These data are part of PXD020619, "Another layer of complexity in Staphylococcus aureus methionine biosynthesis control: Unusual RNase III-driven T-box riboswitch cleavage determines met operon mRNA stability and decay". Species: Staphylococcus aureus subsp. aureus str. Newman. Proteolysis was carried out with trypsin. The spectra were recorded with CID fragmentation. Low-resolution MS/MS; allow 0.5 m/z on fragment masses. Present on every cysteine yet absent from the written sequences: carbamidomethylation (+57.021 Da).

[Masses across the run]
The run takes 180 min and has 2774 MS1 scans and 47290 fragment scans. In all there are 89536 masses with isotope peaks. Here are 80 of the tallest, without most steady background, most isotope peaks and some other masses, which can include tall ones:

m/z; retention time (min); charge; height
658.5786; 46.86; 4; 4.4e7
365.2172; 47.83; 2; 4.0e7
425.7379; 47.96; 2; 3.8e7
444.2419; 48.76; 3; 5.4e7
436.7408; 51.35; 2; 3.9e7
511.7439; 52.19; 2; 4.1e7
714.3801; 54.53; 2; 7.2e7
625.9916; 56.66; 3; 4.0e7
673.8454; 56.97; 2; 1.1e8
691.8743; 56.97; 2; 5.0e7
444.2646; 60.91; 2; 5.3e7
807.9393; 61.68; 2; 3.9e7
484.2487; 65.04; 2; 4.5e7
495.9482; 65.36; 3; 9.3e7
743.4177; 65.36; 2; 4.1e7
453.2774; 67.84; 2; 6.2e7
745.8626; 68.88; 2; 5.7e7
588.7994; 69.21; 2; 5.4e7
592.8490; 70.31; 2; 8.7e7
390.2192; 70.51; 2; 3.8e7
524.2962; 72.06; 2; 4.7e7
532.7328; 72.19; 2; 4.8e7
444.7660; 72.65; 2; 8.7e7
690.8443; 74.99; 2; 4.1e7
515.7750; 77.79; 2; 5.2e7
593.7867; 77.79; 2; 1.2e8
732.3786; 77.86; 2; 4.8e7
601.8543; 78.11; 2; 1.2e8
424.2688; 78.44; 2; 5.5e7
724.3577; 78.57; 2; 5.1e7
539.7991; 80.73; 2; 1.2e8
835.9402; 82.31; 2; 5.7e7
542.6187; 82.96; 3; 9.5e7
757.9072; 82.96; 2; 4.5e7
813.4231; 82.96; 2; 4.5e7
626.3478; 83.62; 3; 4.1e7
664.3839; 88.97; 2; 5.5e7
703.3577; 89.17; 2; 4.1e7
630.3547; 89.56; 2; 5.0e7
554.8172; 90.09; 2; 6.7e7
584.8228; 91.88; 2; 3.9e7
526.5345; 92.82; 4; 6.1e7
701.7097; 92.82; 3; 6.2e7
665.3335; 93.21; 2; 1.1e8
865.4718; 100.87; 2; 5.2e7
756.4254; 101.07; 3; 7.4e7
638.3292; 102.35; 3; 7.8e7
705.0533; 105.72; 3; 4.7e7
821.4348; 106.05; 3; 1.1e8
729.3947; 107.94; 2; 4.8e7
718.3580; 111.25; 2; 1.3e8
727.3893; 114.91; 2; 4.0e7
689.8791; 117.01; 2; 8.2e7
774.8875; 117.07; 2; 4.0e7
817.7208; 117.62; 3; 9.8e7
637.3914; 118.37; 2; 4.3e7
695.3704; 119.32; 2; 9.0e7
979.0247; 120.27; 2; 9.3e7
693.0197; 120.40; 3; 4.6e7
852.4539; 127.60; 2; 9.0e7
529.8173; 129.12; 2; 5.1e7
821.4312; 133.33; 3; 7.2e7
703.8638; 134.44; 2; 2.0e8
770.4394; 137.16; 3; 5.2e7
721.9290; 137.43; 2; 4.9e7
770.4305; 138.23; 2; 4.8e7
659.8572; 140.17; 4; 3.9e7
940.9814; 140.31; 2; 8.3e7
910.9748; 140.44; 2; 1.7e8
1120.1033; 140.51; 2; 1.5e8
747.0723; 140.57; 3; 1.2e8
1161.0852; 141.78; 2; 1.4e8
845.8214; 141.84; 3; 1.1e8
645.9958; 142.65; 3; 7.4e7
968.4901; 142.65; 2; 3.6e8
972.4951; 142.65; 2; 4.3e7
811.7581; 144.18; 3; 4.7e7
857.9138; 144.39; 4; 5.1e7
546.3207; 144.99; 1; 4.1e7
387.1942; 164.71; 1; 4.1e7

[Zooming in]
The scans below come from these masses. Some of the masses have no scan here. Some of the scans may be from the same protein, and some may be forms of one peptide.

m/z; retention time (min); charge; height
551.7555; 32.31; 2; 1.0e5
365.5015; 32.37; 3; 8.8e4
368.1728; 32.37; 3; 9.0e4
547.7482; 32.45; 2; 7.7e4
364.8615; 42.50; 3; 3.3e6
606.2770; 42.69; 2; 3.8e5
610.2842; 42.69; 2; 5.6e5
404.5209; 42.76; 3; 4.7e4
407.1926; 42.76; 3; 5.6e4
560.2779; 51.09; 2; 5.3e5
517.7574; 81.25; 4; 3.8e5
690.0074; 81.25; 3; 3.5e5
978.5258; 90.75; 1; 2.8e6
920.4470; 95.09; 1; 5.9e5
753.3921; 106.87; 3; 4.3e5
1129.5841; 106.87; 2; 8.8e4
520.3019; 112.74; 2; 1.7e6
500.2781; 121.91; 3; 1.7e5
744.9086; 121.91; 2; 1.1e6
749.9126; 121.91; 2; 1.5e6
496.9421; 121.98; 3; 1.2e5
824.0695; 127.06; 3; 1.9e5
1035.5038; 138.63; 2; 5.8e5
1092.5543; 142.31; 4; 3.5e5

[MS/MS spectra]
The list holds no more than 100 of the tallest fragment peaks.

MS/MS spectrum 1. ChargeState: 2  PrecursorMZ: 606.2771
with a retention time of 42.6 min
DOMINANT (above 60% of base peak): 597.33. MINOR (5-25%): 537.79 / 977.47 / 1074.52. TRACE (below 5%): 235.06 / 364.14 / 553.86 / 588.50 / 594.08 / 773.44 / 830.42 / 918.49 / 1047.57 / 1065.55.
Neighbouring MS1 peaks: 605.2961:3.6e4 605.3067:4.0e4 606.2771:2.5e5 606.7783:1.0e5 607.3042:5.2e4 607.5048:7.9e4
Proposed peptide: HPFNNYYEK
Reliability: 99%
Peaks accounted for:
830.42 y6
977.47 y7
1074.52 y8
537.79 y8(2+)
235.06 b2
773.44 b6
1065.55 b8
364.14 b3-18
918.49 b7-18
1047.57 b8-18
597.33 precursor-18(2+)

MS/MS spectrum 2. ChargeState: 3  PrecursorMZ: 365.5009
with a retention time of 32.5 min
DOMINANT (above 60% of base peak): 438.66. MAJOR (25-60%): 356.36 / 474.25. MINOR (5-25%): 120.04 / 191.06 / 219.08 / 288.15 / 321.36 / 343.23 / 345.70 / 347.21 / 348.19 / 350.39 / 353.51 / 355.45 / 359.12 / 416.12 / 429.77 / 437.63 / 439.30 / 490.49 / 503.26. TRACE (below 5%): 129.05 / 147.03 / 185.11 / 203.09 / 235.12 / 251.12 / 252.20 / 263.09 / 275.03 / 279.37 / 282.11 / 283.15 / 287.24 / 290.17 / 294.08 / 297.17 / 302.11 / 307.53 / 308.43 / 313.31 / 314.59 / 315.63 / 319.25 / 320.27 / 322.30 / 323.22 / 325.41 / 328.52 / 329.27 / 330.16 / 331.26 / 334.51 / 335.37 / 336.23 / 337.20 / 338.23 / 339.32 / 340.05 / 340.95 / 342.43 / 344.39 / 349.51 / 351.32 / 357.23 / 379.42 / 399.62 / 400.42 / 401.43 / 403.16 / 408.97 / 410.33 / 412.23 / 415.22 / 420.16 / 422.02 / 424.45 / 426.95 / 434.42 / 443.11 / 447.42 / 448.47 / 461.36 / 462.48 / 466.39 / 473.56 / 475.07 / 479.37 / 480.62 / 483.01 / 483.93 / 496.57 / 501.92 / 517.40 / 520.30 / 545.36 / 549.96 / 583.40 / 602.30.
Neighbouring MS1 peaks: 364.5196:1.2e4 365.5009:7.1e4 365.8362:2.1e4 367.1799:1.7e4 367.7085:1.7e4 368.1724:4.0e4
Proposed peptide: FAADDYHQK
Reliability: 99%
Peaks accounted for:
412.23 y3
288.15 y4(2+)
438.66 y7(2+)
474.25 y8(2+)
219.08 b2
290.17 b3
520.30 b5
429.77 y7-18(2+)
191.06 a2
120.04 imm F

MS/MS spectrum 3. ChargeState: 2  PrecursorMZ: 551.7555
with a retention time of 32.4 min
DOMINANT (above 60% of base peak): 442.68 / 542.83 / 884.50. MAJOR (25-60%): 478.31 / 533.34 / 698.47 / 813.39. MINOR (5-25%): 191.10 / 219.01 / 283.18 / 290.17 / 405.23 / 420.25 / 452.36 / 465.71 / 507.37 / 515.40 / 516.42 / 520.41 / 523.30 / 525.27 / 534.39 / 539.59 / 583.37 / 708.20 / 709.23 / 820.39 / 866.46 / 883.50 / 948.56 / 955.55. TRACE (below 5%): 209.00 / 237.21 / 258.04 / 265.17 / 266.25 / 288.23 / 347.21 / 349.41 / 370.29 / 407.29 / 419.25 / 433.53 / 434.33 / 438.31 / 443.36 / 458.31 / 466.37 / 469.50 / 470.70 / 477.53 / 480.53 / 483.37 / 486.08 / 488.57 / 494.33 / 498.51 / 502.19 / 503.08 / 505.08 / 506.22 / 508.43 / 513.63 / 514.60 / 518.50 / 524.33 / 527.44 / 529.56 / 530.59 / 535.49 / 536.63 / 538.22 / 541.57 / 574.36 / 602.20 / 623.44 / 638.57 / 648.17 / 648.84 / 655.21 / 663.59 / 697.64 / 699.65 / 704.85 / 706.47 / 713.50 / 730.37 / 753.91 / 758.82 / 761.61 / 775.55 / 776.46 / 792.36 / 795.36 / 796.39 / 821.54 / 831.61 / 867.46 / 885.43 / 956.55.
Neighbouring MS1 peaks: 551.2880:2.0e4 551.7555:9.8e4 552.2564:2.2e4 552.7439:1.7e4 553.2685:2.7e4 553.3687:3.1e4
Compared with scan 2, this peptide measures about 8.02 Da heavier. Shared peaks include that scan's b2, b3 and b5. Moved by the same mass, divided by the ion's charge: that scan's y3 to 420.25, y7(2+) to 442.68, y8(2+) to 478.31.
Proposed peptide: FAADDYHQK[Label:13C(6)15N(2)]
Reliability: 99%
Peaks accounted for:
283.18 y2
420.25 y3
583.37 y4
698.47 y5
813.39 y6
884.50 y7
442.68 y7(2+)
955.55 y8
478.31 y8(2+)
219.01 b2
290.17 b3
405.23 b4
520.41 b5
820.39 b7
948.56 b8
866.46 y7-18
191.10 a2
542.83 precursor-18(2+)
699.65 y5 13C
821.54 b7 13C
885.43 y7 13C
956.55 y8 13C

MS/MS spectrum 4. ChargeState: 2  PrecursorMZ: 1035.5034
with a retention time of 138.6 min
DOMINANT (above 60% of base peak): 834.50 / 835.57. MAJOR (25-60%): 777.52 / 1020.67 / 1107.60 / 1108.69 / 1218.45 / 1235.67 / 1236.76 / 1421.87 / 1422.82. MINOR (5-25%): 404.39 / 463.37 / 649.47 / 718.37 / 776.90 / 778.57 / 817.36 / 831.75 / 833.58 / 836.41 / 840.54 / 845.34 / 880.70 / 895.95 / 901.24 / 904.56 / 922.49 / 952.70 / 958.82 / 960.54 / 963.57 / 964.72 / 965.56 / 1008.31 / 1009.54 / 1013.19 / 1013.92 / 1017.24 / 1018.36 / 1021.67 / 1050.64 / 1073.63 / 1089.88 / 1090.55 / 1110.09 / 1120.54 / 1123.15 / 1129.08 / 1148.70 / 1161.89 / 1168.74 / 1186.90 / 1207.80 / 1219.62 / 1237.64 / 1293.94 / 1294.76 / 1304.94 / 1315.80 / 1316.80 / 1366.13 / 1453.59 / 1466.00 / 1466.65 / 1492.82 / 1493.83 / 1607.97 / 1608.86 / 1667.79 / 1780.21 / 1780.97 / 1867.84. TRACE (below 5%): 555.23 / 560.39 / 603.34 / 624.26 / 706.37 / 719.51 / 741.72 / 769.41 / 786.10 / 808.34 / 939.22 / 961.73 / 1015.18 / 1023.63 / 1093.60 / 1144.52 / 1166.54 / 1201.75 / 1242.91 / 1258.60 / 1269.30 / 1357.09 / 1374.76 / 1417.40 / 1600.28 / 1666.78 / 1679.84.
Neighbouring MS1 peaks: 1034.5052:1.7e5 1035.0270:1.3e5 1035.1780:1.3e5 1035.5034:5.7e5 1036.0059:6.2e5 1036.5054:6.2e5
Proposed peptide: YVEADAWQSWGPYLLSGK
Reliability: 99%
Peaks accounted for:
404.39 y4
777.52 y7
834.50 y8
1020.67 y9
1107.60 y10
1235.67 y11
1421.87 y12
1492.82 y13
1607.97 y14
904.56 y16(2+)
463.37 b4
649.47 b6
963.57 b8
1050.64 b9
1236.76 b10
1666.78 b14
1780.21 b15
1090.55 y10-17
560.39 b5-18
778.57 y7 13C
964.72 b8 13C
1021.67 y9 13C
1108.69 y10 13C
1237.64 b10 13C
1422.82 y12 13C
1608.86 y14 13C

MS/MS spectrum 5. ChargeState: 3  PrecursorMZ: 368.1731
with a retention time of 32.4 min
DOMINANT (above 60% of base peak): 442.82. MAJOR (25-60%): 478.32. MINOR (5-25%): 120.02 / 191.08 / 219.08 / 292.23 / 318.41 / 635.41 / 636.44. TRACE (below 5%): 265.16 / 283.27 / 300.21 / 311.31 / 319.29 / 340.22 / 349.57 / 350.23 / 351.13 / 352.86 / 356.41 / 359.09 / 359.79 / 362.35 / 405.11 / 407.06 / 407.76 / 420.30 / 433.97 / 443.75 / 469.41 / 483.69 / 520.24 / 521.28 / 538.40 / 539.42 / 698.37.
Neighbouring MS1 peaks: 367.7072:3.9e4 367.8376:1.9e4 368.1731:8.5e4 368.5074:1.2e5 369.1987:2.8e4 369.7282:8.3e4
Same neutral mass as scan 3, in a different charge state and at about the same time. Recurring here: that scan's b2, b5, y2, y7(2+) and y8(2+).
Proposed peptide: FAADDYHQK[Label:13C(6)15N(2)]
Reliability: 99%
Peaks accounted for:
283.27 y2
292.23 y4(2+)
349.57 y5(2+)
442.82 y7(2+)
478.32 y8(2+)
219.08 b2
520.24 b5
433.97 y7-18(2+)
191.08 a2
120.02 imm F
521.28 b5 13C

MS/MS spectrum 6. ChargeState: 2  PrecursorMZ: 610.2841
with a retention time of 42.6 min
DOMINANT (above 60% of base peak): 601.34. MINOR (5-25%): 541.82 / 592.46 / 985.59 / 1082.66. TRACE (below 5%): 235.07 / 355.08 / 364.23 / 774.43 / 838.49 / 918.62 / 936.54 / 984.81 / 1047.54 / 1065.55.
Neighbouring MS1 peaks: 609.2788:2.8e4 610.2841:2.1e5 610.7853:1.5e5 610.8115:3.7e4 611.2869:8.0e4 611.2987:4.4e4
Relative to scan 1, this peptide measures about 8.01 Da heavier. The peaks in common include scan 1's b2. Moved by the same mass, divided by the ion's charge: that scan's y6 to 838.49, y7 to 985.59, y8 to 1082.66, y8(2+) to 541.82.
Proposed peptide: HPFNNYYEK[Label:13C(6)15N(2)]
Reliability: 99%
Peaks accounted for:
838.49 y6
985.59 y7
1082.66 y8
541.82 y8(2+)
235.07 b2
936.54 b7
364.23 b3-18
918.62 b7-18
1047.54 b8-18
601.34 precursor-18(2+)

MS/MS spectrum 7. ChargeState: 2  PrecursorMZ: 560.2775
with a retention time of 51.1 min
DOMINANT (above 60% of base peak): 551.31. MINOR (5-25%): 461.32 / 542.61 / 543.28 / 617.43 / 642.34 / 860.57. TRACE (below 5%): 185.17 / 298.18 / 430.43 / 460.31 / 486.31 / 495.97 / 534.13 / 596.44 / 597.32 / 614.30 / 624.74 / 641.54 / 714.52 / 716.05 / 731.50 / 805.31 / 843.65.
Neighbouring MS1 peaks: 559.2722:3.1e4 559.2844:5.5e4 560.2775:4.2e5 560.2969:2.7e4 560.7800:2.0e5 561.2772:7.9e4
Proposed peptide: QMENGVYLR[Label:13C(6)15N(4)]
Reliability: 99%
Peaks accounted for:
185.17 y1
298.18 y2
461.32 y3
617.43 y5
731.50 y6
860.57 y7
543.28 b5-17
642.34 b6-17
551.31 precursor-18(2+)

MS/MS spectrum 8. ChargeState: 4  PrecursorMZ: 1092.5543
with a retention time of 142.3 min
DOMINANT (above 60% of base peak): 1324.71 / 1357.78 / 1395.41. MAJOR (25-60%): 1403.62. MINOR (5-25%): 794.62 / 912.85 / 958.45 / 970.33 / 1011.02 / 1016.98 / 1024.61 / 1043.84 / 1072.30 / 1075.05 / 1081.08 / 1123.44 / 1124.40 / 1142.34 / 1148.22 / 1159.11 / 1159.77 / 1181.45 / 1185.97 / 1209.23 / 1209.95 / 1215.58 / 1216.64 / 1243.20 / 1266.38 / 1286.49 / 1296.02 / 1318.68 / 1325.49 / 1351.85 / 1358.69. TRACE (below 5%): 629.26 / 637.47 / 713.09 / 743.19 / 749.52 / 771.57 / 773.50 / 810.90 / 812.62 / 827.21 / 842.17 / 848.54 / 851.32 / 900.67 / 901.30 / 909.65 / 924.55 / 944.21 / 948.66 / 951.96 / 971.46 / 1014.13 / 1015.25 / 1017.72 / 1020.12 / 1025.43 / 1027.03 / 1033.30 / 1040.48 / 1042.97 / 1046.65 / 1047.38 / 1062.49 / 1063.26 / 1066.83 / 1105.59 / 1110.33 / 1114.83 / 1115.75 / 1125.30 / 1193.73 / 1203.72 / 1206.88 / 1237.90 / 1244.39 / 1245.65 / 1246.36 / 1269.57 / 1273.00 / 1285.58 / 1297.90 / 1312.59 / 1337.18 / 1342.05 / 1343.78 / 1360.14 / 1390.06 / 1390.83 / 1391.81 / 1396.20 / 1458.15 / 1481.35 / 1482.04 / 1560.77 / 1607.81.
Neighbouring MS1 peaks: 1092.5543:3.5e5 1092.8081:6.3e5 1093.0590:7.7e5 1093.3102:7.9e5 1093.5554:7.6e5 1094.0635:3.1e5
Proposed peptide: GQIVDETALIDALDNKEILACGLDVLANEPIDHTHPLMGR
Reliability: 98%
Peaks accounted for:
958.45 y17(2+)
1123.44 y20(2+)
1040.48 b10

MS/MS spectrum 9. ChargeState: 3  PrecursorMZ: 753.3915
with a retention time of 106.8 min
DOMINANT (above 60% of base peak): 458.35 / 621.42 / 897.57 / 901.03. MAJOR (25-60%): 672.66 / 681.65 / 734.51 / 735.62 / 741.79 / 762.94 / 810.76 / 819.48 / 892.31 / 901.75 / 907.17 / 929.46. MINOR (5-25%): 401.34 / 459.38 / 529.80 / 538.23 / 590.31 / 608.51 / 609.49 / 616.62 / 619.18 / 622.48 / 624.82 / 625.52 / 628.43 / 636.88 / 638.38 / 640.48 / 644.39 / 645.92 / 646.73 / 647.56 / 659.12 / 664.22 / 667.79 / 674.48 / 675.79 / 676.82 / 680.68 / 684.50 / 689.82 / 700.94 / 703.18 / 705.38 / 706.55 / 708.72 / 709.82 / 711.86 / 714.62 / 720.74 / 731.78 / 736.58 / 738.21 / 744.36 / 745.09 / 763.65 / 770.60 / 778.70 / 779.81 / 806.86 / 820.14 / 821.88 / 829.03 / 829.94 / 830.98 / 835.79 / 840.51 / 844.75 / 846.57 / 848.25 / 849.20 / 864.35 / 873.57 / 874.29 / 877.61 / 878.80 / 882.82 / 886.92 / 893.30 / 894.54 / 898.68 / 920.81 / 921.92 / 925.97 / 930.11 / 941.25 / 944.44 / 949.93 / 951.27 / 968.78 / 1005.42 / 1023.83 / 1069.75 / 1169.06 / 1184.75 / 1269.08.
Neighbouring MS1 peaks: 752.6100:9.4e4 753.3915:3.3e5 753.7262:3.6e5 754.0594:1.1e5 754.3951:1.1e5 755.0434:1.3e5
Proposed peptide: QAINHGINLLDTAYIYGPER
Reliability: 99%
Peaks accounted for:
401.34 y3
458.35 y4
897.57 y7
1069.75 y9
1184.75 y10
848.25 y15(2+)
538.23 b10(2+)
645.92 b12(2+)
681.65 b13(2+)
901.03 b16(2+)
672.66 b13-18(2+)
892.31 b16-18(2+)
621.42 y5 or b6
734.51 y6 or b7
762.94 y13(2+) or b14(2+)
810.76 b15-18(2+) or y14-18(2+)
819.48 y14(2+) or b15(2+)
459.38 y4 13C
898.68 y7 13C

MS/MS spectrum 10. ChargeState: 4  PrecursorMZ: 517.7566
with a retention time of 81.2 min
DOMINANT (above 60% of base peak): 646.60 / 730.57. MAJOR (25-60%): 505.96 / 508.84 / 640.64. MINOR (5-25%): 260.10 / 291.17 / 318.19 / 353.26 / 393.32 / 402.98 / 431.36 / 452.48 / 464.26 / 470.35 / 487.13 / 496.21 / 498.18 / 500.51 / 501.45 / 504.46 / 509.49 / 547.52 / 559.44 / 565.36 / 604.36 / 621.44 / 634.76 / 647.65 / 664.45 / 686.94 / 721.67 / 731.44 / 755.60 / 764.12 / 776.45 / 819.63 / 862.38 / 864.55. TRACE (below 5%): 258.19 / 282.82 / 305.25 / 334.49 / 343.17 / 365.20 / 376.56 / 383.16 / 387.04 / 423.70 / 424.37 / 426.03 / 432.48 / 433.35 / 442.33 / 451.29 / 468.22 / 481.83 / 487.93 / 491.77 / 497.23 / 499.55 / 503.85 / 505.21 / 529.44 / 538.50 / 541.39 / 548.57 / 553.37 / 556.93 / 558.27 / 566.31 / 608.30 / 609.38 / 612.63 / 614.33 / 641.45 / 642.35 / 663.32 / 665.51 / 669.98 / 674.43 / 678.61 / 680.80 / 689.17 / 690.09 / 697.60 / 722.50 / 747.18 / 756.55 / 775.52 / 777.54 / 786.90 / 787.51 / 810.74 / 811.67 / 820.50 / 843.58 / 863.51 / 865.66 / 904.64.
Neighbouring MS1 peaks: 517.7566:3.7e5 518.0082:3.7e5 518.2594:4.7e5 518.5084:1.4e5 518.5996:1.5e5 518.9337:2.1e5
Proposed peptide: MNHLLSMEHLSTDQIYK[Label:13C(6)15N(2)]
Reliability: 99%
Peaks accounted for:
318.19 y2
431.36 y3
674.43 y5
862.38 y7
686.94 y11(2+)
730.57 y12(2+)
646.60 y16(3+)
383.16 b3
496.21 b4
609.38 b5
547.52 b9(2+)
755.60 b13(2+)
819.63 b14(2+)
863.51 y7 13C

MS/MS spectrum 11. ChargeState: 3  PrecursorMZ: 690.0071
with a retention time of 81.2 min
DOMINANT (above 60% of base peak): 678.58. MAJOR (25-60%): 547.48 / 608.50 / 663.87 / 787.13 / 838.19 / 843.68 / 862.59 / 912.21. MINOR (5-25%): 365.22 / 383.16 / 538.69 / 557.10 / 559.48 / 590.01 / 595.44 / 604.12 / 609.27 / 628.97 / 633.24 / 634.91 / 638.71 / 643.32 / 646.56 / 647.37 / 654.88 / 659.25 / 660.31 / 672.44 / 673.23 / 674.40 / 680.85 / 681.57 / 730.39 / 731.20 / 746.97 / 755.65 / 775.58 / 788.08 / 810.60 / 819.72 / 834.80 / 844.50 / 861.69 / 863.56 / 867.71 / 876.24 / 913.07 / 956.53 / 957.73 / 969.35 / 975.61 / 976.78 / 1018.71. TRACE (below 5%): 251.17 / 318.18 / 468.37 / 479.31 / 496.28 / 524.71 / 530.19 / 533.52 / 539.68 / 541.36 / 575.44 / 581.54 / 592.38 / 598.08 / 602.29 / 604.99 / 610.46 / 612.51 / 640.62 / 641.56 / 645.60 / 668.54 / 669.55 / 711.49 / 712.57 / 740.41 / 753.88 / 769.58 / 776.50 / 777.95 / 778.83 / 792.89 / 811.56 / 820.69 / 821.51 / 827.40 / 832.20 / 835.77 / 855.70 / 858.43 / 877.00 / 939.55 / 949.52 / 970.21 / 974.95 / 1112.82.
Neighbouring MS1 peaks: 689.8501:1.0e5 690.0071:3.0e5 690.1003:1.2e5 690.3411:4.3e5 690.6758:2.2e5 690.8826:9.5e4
The same neutral mass as scan 10, at another charge and at about the same time. Shared peaks include scan 10's b4, b9(2+), b13(2+), b14(2+), y2, y7, y12(2+) and y16(3+).
Proposed peptide: MNHLLSMEHLSTDQIYK[Label:13C(6)15N(2)]
Reliability: 99%
Peaks accounted for:
318.18 y2
559.48 y4
775.58 y6
862.59 y7
975.61 y8
557.10 y9(2+)
730.39 y12(2+)
787.13 y13(2+)
843.68 y14(2+)
912.21 y15(2+)
608.50 y15(3+)
969.35 y16(2+)
646.56 y16(3+)
383.16 b3
496.28 b4
827.40 b7
956.53 b8
547.48 b9(2+)
604.12 b10(2+)
755.65 b13(2+)
819.72 b14(2+)
876.24 b15(2+)
776.50 y6 13C
863.56 y7 13C
976.78 y8 13C

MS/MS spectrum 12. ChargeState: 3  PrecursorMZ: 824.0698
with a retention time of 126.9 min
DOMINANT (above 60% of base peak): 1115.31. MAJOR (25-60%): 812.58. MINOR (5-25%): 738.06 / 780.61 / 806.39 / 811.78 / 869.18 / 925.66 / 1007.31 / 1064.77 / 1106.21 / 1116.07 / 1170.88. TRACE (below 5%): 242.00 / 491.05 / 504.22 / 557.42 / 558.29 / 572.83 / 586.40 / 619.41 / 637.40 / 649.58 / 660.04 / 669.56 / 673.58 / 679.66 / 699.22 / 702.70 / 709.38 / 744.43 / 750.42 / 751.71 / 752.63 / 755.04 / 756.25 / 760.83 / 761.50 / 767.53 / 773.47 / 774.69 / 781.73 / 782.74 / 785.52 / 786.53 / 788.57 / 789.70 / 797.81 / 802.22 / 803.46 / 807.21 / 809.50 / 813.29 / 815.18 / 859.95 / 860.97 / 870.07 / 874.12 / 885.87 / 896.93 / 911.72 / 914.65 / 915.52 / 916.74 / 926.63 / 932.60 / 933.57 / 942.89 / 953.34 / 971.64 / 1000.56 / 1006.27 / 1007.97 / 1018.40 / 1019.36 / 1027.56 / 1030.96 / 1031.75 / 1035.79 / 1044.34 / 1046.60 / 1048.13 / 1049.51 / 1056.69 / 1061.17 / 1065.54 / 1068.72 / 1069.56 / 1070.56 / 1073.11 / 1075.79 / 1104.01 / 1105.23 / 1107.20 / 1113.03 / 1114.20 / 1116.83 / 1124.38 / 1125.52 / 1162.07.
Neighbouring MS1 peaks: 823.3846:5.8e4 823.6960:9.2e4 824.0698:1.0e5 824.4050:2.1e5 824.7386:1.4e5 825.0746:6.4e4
Proposed peptide: LQTDYIDLYYIHFPDNNTPK
Reliability: 99%
Peaks accounted for:
785.52 y7
932.60 y8
1069.56 y9
673.58 y11(2+)
755.04 y12(2+)
811.78 y13(2+)
869.18 y14(2+)
925.66 y15(2+)
1007.31 y16(2+)
1064.77 y17(2+)
1115.31 y18(2+)
1114.20 b18(2+)
786.53 y7 13C
933.57 y8 13C
1070.56 y9 13C

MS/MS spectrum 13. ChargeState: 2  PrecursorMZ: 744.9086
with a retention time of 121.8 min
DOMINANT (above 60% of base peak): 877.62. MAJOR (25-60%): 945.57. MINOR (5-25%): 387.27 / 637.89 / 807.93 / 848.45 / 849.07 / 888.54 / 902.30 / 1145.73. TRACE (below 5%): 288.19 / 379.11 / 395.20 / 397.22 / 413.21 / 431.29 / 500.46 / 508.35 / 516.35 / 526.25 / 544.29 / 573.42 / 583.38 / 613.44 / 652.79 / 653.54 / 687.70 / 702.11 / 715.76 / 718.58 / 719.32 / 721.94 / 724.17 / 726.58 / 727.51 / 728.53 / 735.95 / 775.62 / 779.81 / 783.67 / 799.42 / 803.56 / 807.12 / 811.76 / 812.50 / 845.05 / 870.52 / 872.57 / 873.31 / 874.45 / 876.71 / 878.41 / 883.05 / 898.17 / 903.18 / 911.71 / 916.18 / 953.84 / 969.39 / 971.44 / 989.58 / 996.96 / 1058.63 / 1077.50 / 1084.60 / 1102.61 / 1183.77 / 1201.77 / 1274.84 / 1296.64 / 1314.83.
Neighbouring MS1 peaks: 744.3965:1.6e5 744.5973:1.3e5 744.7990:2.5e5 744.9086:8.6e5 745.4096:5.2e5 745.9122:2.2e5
Proposed peptide: TLESIGCDLLVIR
Reliability: 99%
Peaks accounted for:
288.19 y2
387.27 y3
500.46 y4
728.53 y6
888.54 y7
945.57 y8
1058.63 y9
1145.73 y10
1274.84 y11
637.89 y11(2+)
544.29 b5
1102.61 b10
1201.77 b11
526.25 b5-18
583.38 b6-18
1084.60 b10-18
516.35 a5
848.45 a8

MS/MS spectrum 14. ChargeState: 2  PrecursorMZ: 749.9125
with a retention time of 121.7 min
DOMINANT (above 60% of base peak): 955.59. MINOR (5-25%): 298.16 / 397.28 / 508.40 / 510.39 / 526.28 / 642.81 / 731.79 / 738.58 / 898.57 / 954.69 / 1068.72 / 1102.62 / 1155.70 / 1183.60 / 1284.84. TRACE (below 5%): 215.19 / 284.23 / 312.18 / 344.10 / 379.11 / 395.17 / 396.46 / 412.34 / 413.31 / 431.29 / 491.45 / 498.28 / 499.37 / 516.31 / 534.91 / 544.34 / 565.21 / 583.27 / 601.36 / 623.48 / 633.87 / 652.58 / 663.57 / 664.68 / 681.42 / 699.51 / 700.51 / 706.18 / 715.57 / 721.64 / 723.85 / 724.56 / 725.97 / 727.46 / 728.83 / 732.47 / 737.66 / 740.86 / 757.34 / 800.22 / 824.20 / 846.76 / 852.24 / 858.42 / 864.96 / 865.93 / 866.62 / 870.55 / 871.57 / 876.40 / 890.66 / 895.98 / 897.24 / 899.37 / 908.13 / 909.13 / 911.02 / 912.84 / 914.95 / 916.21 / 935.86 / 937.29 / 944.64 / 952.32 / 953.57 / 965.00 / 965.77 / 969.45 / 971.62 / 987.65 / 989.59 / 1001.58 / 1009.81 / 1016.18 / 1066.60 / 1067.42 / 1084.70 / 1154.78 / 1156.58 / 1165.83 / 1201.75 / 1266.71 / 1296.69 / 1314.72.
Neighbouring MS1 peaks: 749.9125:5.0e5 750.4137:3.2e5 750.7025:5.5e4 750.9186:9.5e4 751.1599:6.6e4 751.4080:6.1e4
Against scan 13, the neutral mass is about 10.01 Da heavier. Shared peaks include that scan's b5, b10 and b11. Shifted by that mass: scan 13's y2 to 298.16, y3 to 397.28, y4 to 510.39, y6 to 738.58, y7 to 898.57.
Proposed peptide: TLESIGCDLLVIR[Label:13C(6)15N(4)]
Reliability: 99%
Peaks accounted for:
298.16 y2
397.28 y3
510.39 y4
623.48 y5
738.58 y6
898.57 y7
955.59 y8
1068.72 y9
534.91 y9(2+)
1155.70 y10
1284.84 y11
642.81 y11(2+)
699.51 y12(2+)
344.10 b3
431.29 b4
544.34 b5
876.40 b8
989.59 b9
1102.62 b10
1201.75 b11
1314.72 b12
413.31 b4-18
526.28 b5-18
583.27 b6-18
971.62 b9-18
1084.70 b10-18
1183.60 b11-18
1296.69 b12-18
516.31 a5
1156.58 y10 13C

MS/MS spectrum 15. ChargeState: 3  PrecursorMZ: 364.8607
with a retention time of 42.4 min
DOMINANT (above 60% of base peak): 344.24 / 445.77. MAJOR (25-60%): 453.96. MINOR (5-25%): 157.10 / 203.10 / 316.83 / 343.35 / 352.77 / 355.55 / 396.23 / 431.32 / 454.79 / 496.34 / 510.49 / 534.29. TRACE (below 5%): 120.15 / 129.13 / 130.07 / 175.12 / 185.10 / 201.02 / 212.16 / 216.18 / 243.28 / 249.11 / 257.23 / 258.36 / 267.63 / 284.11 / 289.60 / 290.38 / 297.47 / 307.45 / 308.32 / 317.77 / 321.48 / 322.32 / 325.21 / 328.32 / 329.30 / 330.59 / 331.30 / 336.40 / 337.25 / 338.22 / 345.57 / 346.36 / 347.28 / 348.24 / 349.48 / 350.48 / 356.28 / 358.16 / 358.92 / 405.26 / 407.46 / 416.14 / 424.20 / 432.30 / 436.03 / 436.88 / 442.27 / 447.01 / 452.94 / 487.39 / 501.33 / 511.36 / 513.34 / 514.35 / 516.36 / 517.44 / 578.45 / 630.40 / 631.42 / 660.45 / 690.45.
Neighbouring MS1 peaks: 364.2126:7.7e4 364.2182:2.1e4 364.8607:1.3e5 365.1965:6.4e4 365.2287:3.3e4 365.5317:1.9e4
Proposed peptide: ANLDR[Label:13C(6)15N(4)]NDVR[Label:13C(6)15N(4)]
Reliability: 50%
Peaks accounted for:
185.10 y1
284.11 y2
513.34 y4
496.34 y4-17
396.23 b7-18(2+) or b4-18
514.35 y4 13C

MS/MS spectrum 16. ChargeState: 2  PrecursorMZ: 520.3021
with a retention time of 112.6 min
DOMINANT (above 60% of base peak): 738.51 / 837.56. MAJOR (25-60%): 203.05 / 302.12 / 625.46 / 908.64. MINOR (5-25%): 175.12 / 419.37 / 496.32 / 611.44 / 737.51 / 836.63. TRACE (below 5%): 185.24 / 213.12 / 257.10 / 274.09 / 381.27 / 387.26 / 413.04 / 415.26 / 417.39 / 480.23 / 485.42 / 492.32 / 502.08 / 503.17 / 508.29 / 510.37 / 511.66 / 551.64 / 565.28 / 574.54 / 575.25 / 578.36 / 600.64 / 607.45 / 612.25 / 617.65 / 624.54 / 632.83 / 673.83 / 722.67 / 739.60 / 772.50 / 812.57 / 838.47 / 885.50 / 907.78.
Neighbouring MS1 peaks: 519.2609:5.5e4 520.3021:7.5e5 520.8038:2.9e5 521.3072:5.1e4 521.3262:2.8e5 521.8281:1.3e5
Proposed peptide: MAVIDELLK[Label:13C(6)15N(2)]
Reliability: 99%
Peaks accounted for:
510.37 y4
625.46 y5
738.51 y6
837.56 y7
419.37 y7(2+)
908.64 y8
203.05 b2
302.12 b3
415.26 b4
772.50 b7
885.50 b8
492.32 y4-18
175.12 a2
274.09 a3
387.26 a4
739.60 y6 13C
838.47 y7 13C

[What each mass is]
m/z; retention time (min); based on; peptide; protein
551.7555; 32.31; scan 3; FAADDYHQK[Label:13C(6)15N(2)]; pyrB
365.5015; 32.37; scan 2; FAADDYHQK; pyrB
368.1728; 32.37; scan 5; FAADDYHQK[Label:13C(6)15N(2)]; pyrB
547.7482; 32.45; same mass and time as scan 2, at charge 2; FAADDYHQK; pyrB
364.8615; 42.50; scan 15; ANLDR[Label:13C(6)15N(4)]NDVR[Label:13C(6)15N(4)] (uncertain); aroC, if the peptide is right
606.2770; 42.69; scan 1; HPFNNYYEK; pyrB
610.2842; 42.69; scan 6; HPFNNYYEK[Label:13C(6)15N(2)]; pyrB
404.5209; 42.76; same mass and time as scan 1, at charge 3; HPFNNYYEK; pyrB
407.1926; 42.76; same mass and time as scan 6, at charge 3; HPFNNYYEK[Label:13C(6)15N(2)]; pyrB
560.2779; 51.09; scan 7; QMENGVYLR[Label:13C(6)15N(4)]; pyrB
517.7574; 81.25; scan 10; MNHLLSMEHLSTDQIYK[Label:13C(6)15N(2)]; pyrB
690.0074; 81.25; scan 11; MNHLLSMEHLSTDQIYK[Label:13C(6)15N(2)]; pyrB
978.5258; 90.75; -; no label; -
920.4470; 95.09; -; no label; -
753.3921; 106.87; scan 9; QAINHGINLLDTAYIYGPER; Aldo/keto reductase family protein (A0A0H3KB88)
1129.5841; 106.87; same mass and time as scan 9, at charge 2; QAINHGINLLDTAYIYGPER; Aldo/keto reductase family protein (A0A0H3KB88)
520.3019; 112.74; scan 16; MAVIDELLK[Label:13C(6)15N(2)]; pyrB
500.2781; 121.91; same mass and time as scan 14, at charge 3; TLESIGCDLLVIR[Label:13C(6)15N(4)]; pyrB
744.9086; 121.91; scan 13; TLESIGCDLLVIR; pyrB
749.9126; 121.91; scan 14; TLESIGCDLLVIR[Label:13C(6)15N(4)]; pyrB
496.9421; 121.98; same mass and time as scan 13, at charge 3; TLESIGCDLLVIR; pyrB
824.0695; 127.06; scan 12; LQTDYIDLYYIHFPDNNTPK; Aldo/keto reductase family protein (A0A0H3KB88)
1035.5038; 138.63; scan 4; YVEADAWQSWGPYLLSGK; D-isomer specific 2-hydroxyacid dehydrogenase (A0A0H3KBQ5)
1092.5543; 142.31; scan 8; GQIVDETALIDALDNKEILACGLDVLANEPIDHTHPLMGR; D-isomer specific 2-hydroxyacid dehydrogenase (A0A0H3KBQ5)

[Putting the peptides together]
- Scans 1, 2, 3, 5, 6, 7, 10, 11, 13, 14 and 16: 6 peptides of Aspartate carbamoyltransferase catalytic subunit (pyrB, A6QGA1). These scans cover residues 1-17, 88-109, 224-232 and 276-293 of its 293 residues.
- Scans 4 and 8: 2 peptides of D-isomer specific 2-hydroxyacid dehydrogenase (NWMN_0801, A0A0H3KBQ5). These scans cover residues 125-142 and 238-277 of its 319 residues.
- Scans 9 and 12: 2 peptides of Aldo/keto reductase family protein (NWMN_0572, A0A0H3KB88). These scans cover residues 44-63 and 116-135 of its 312 residues.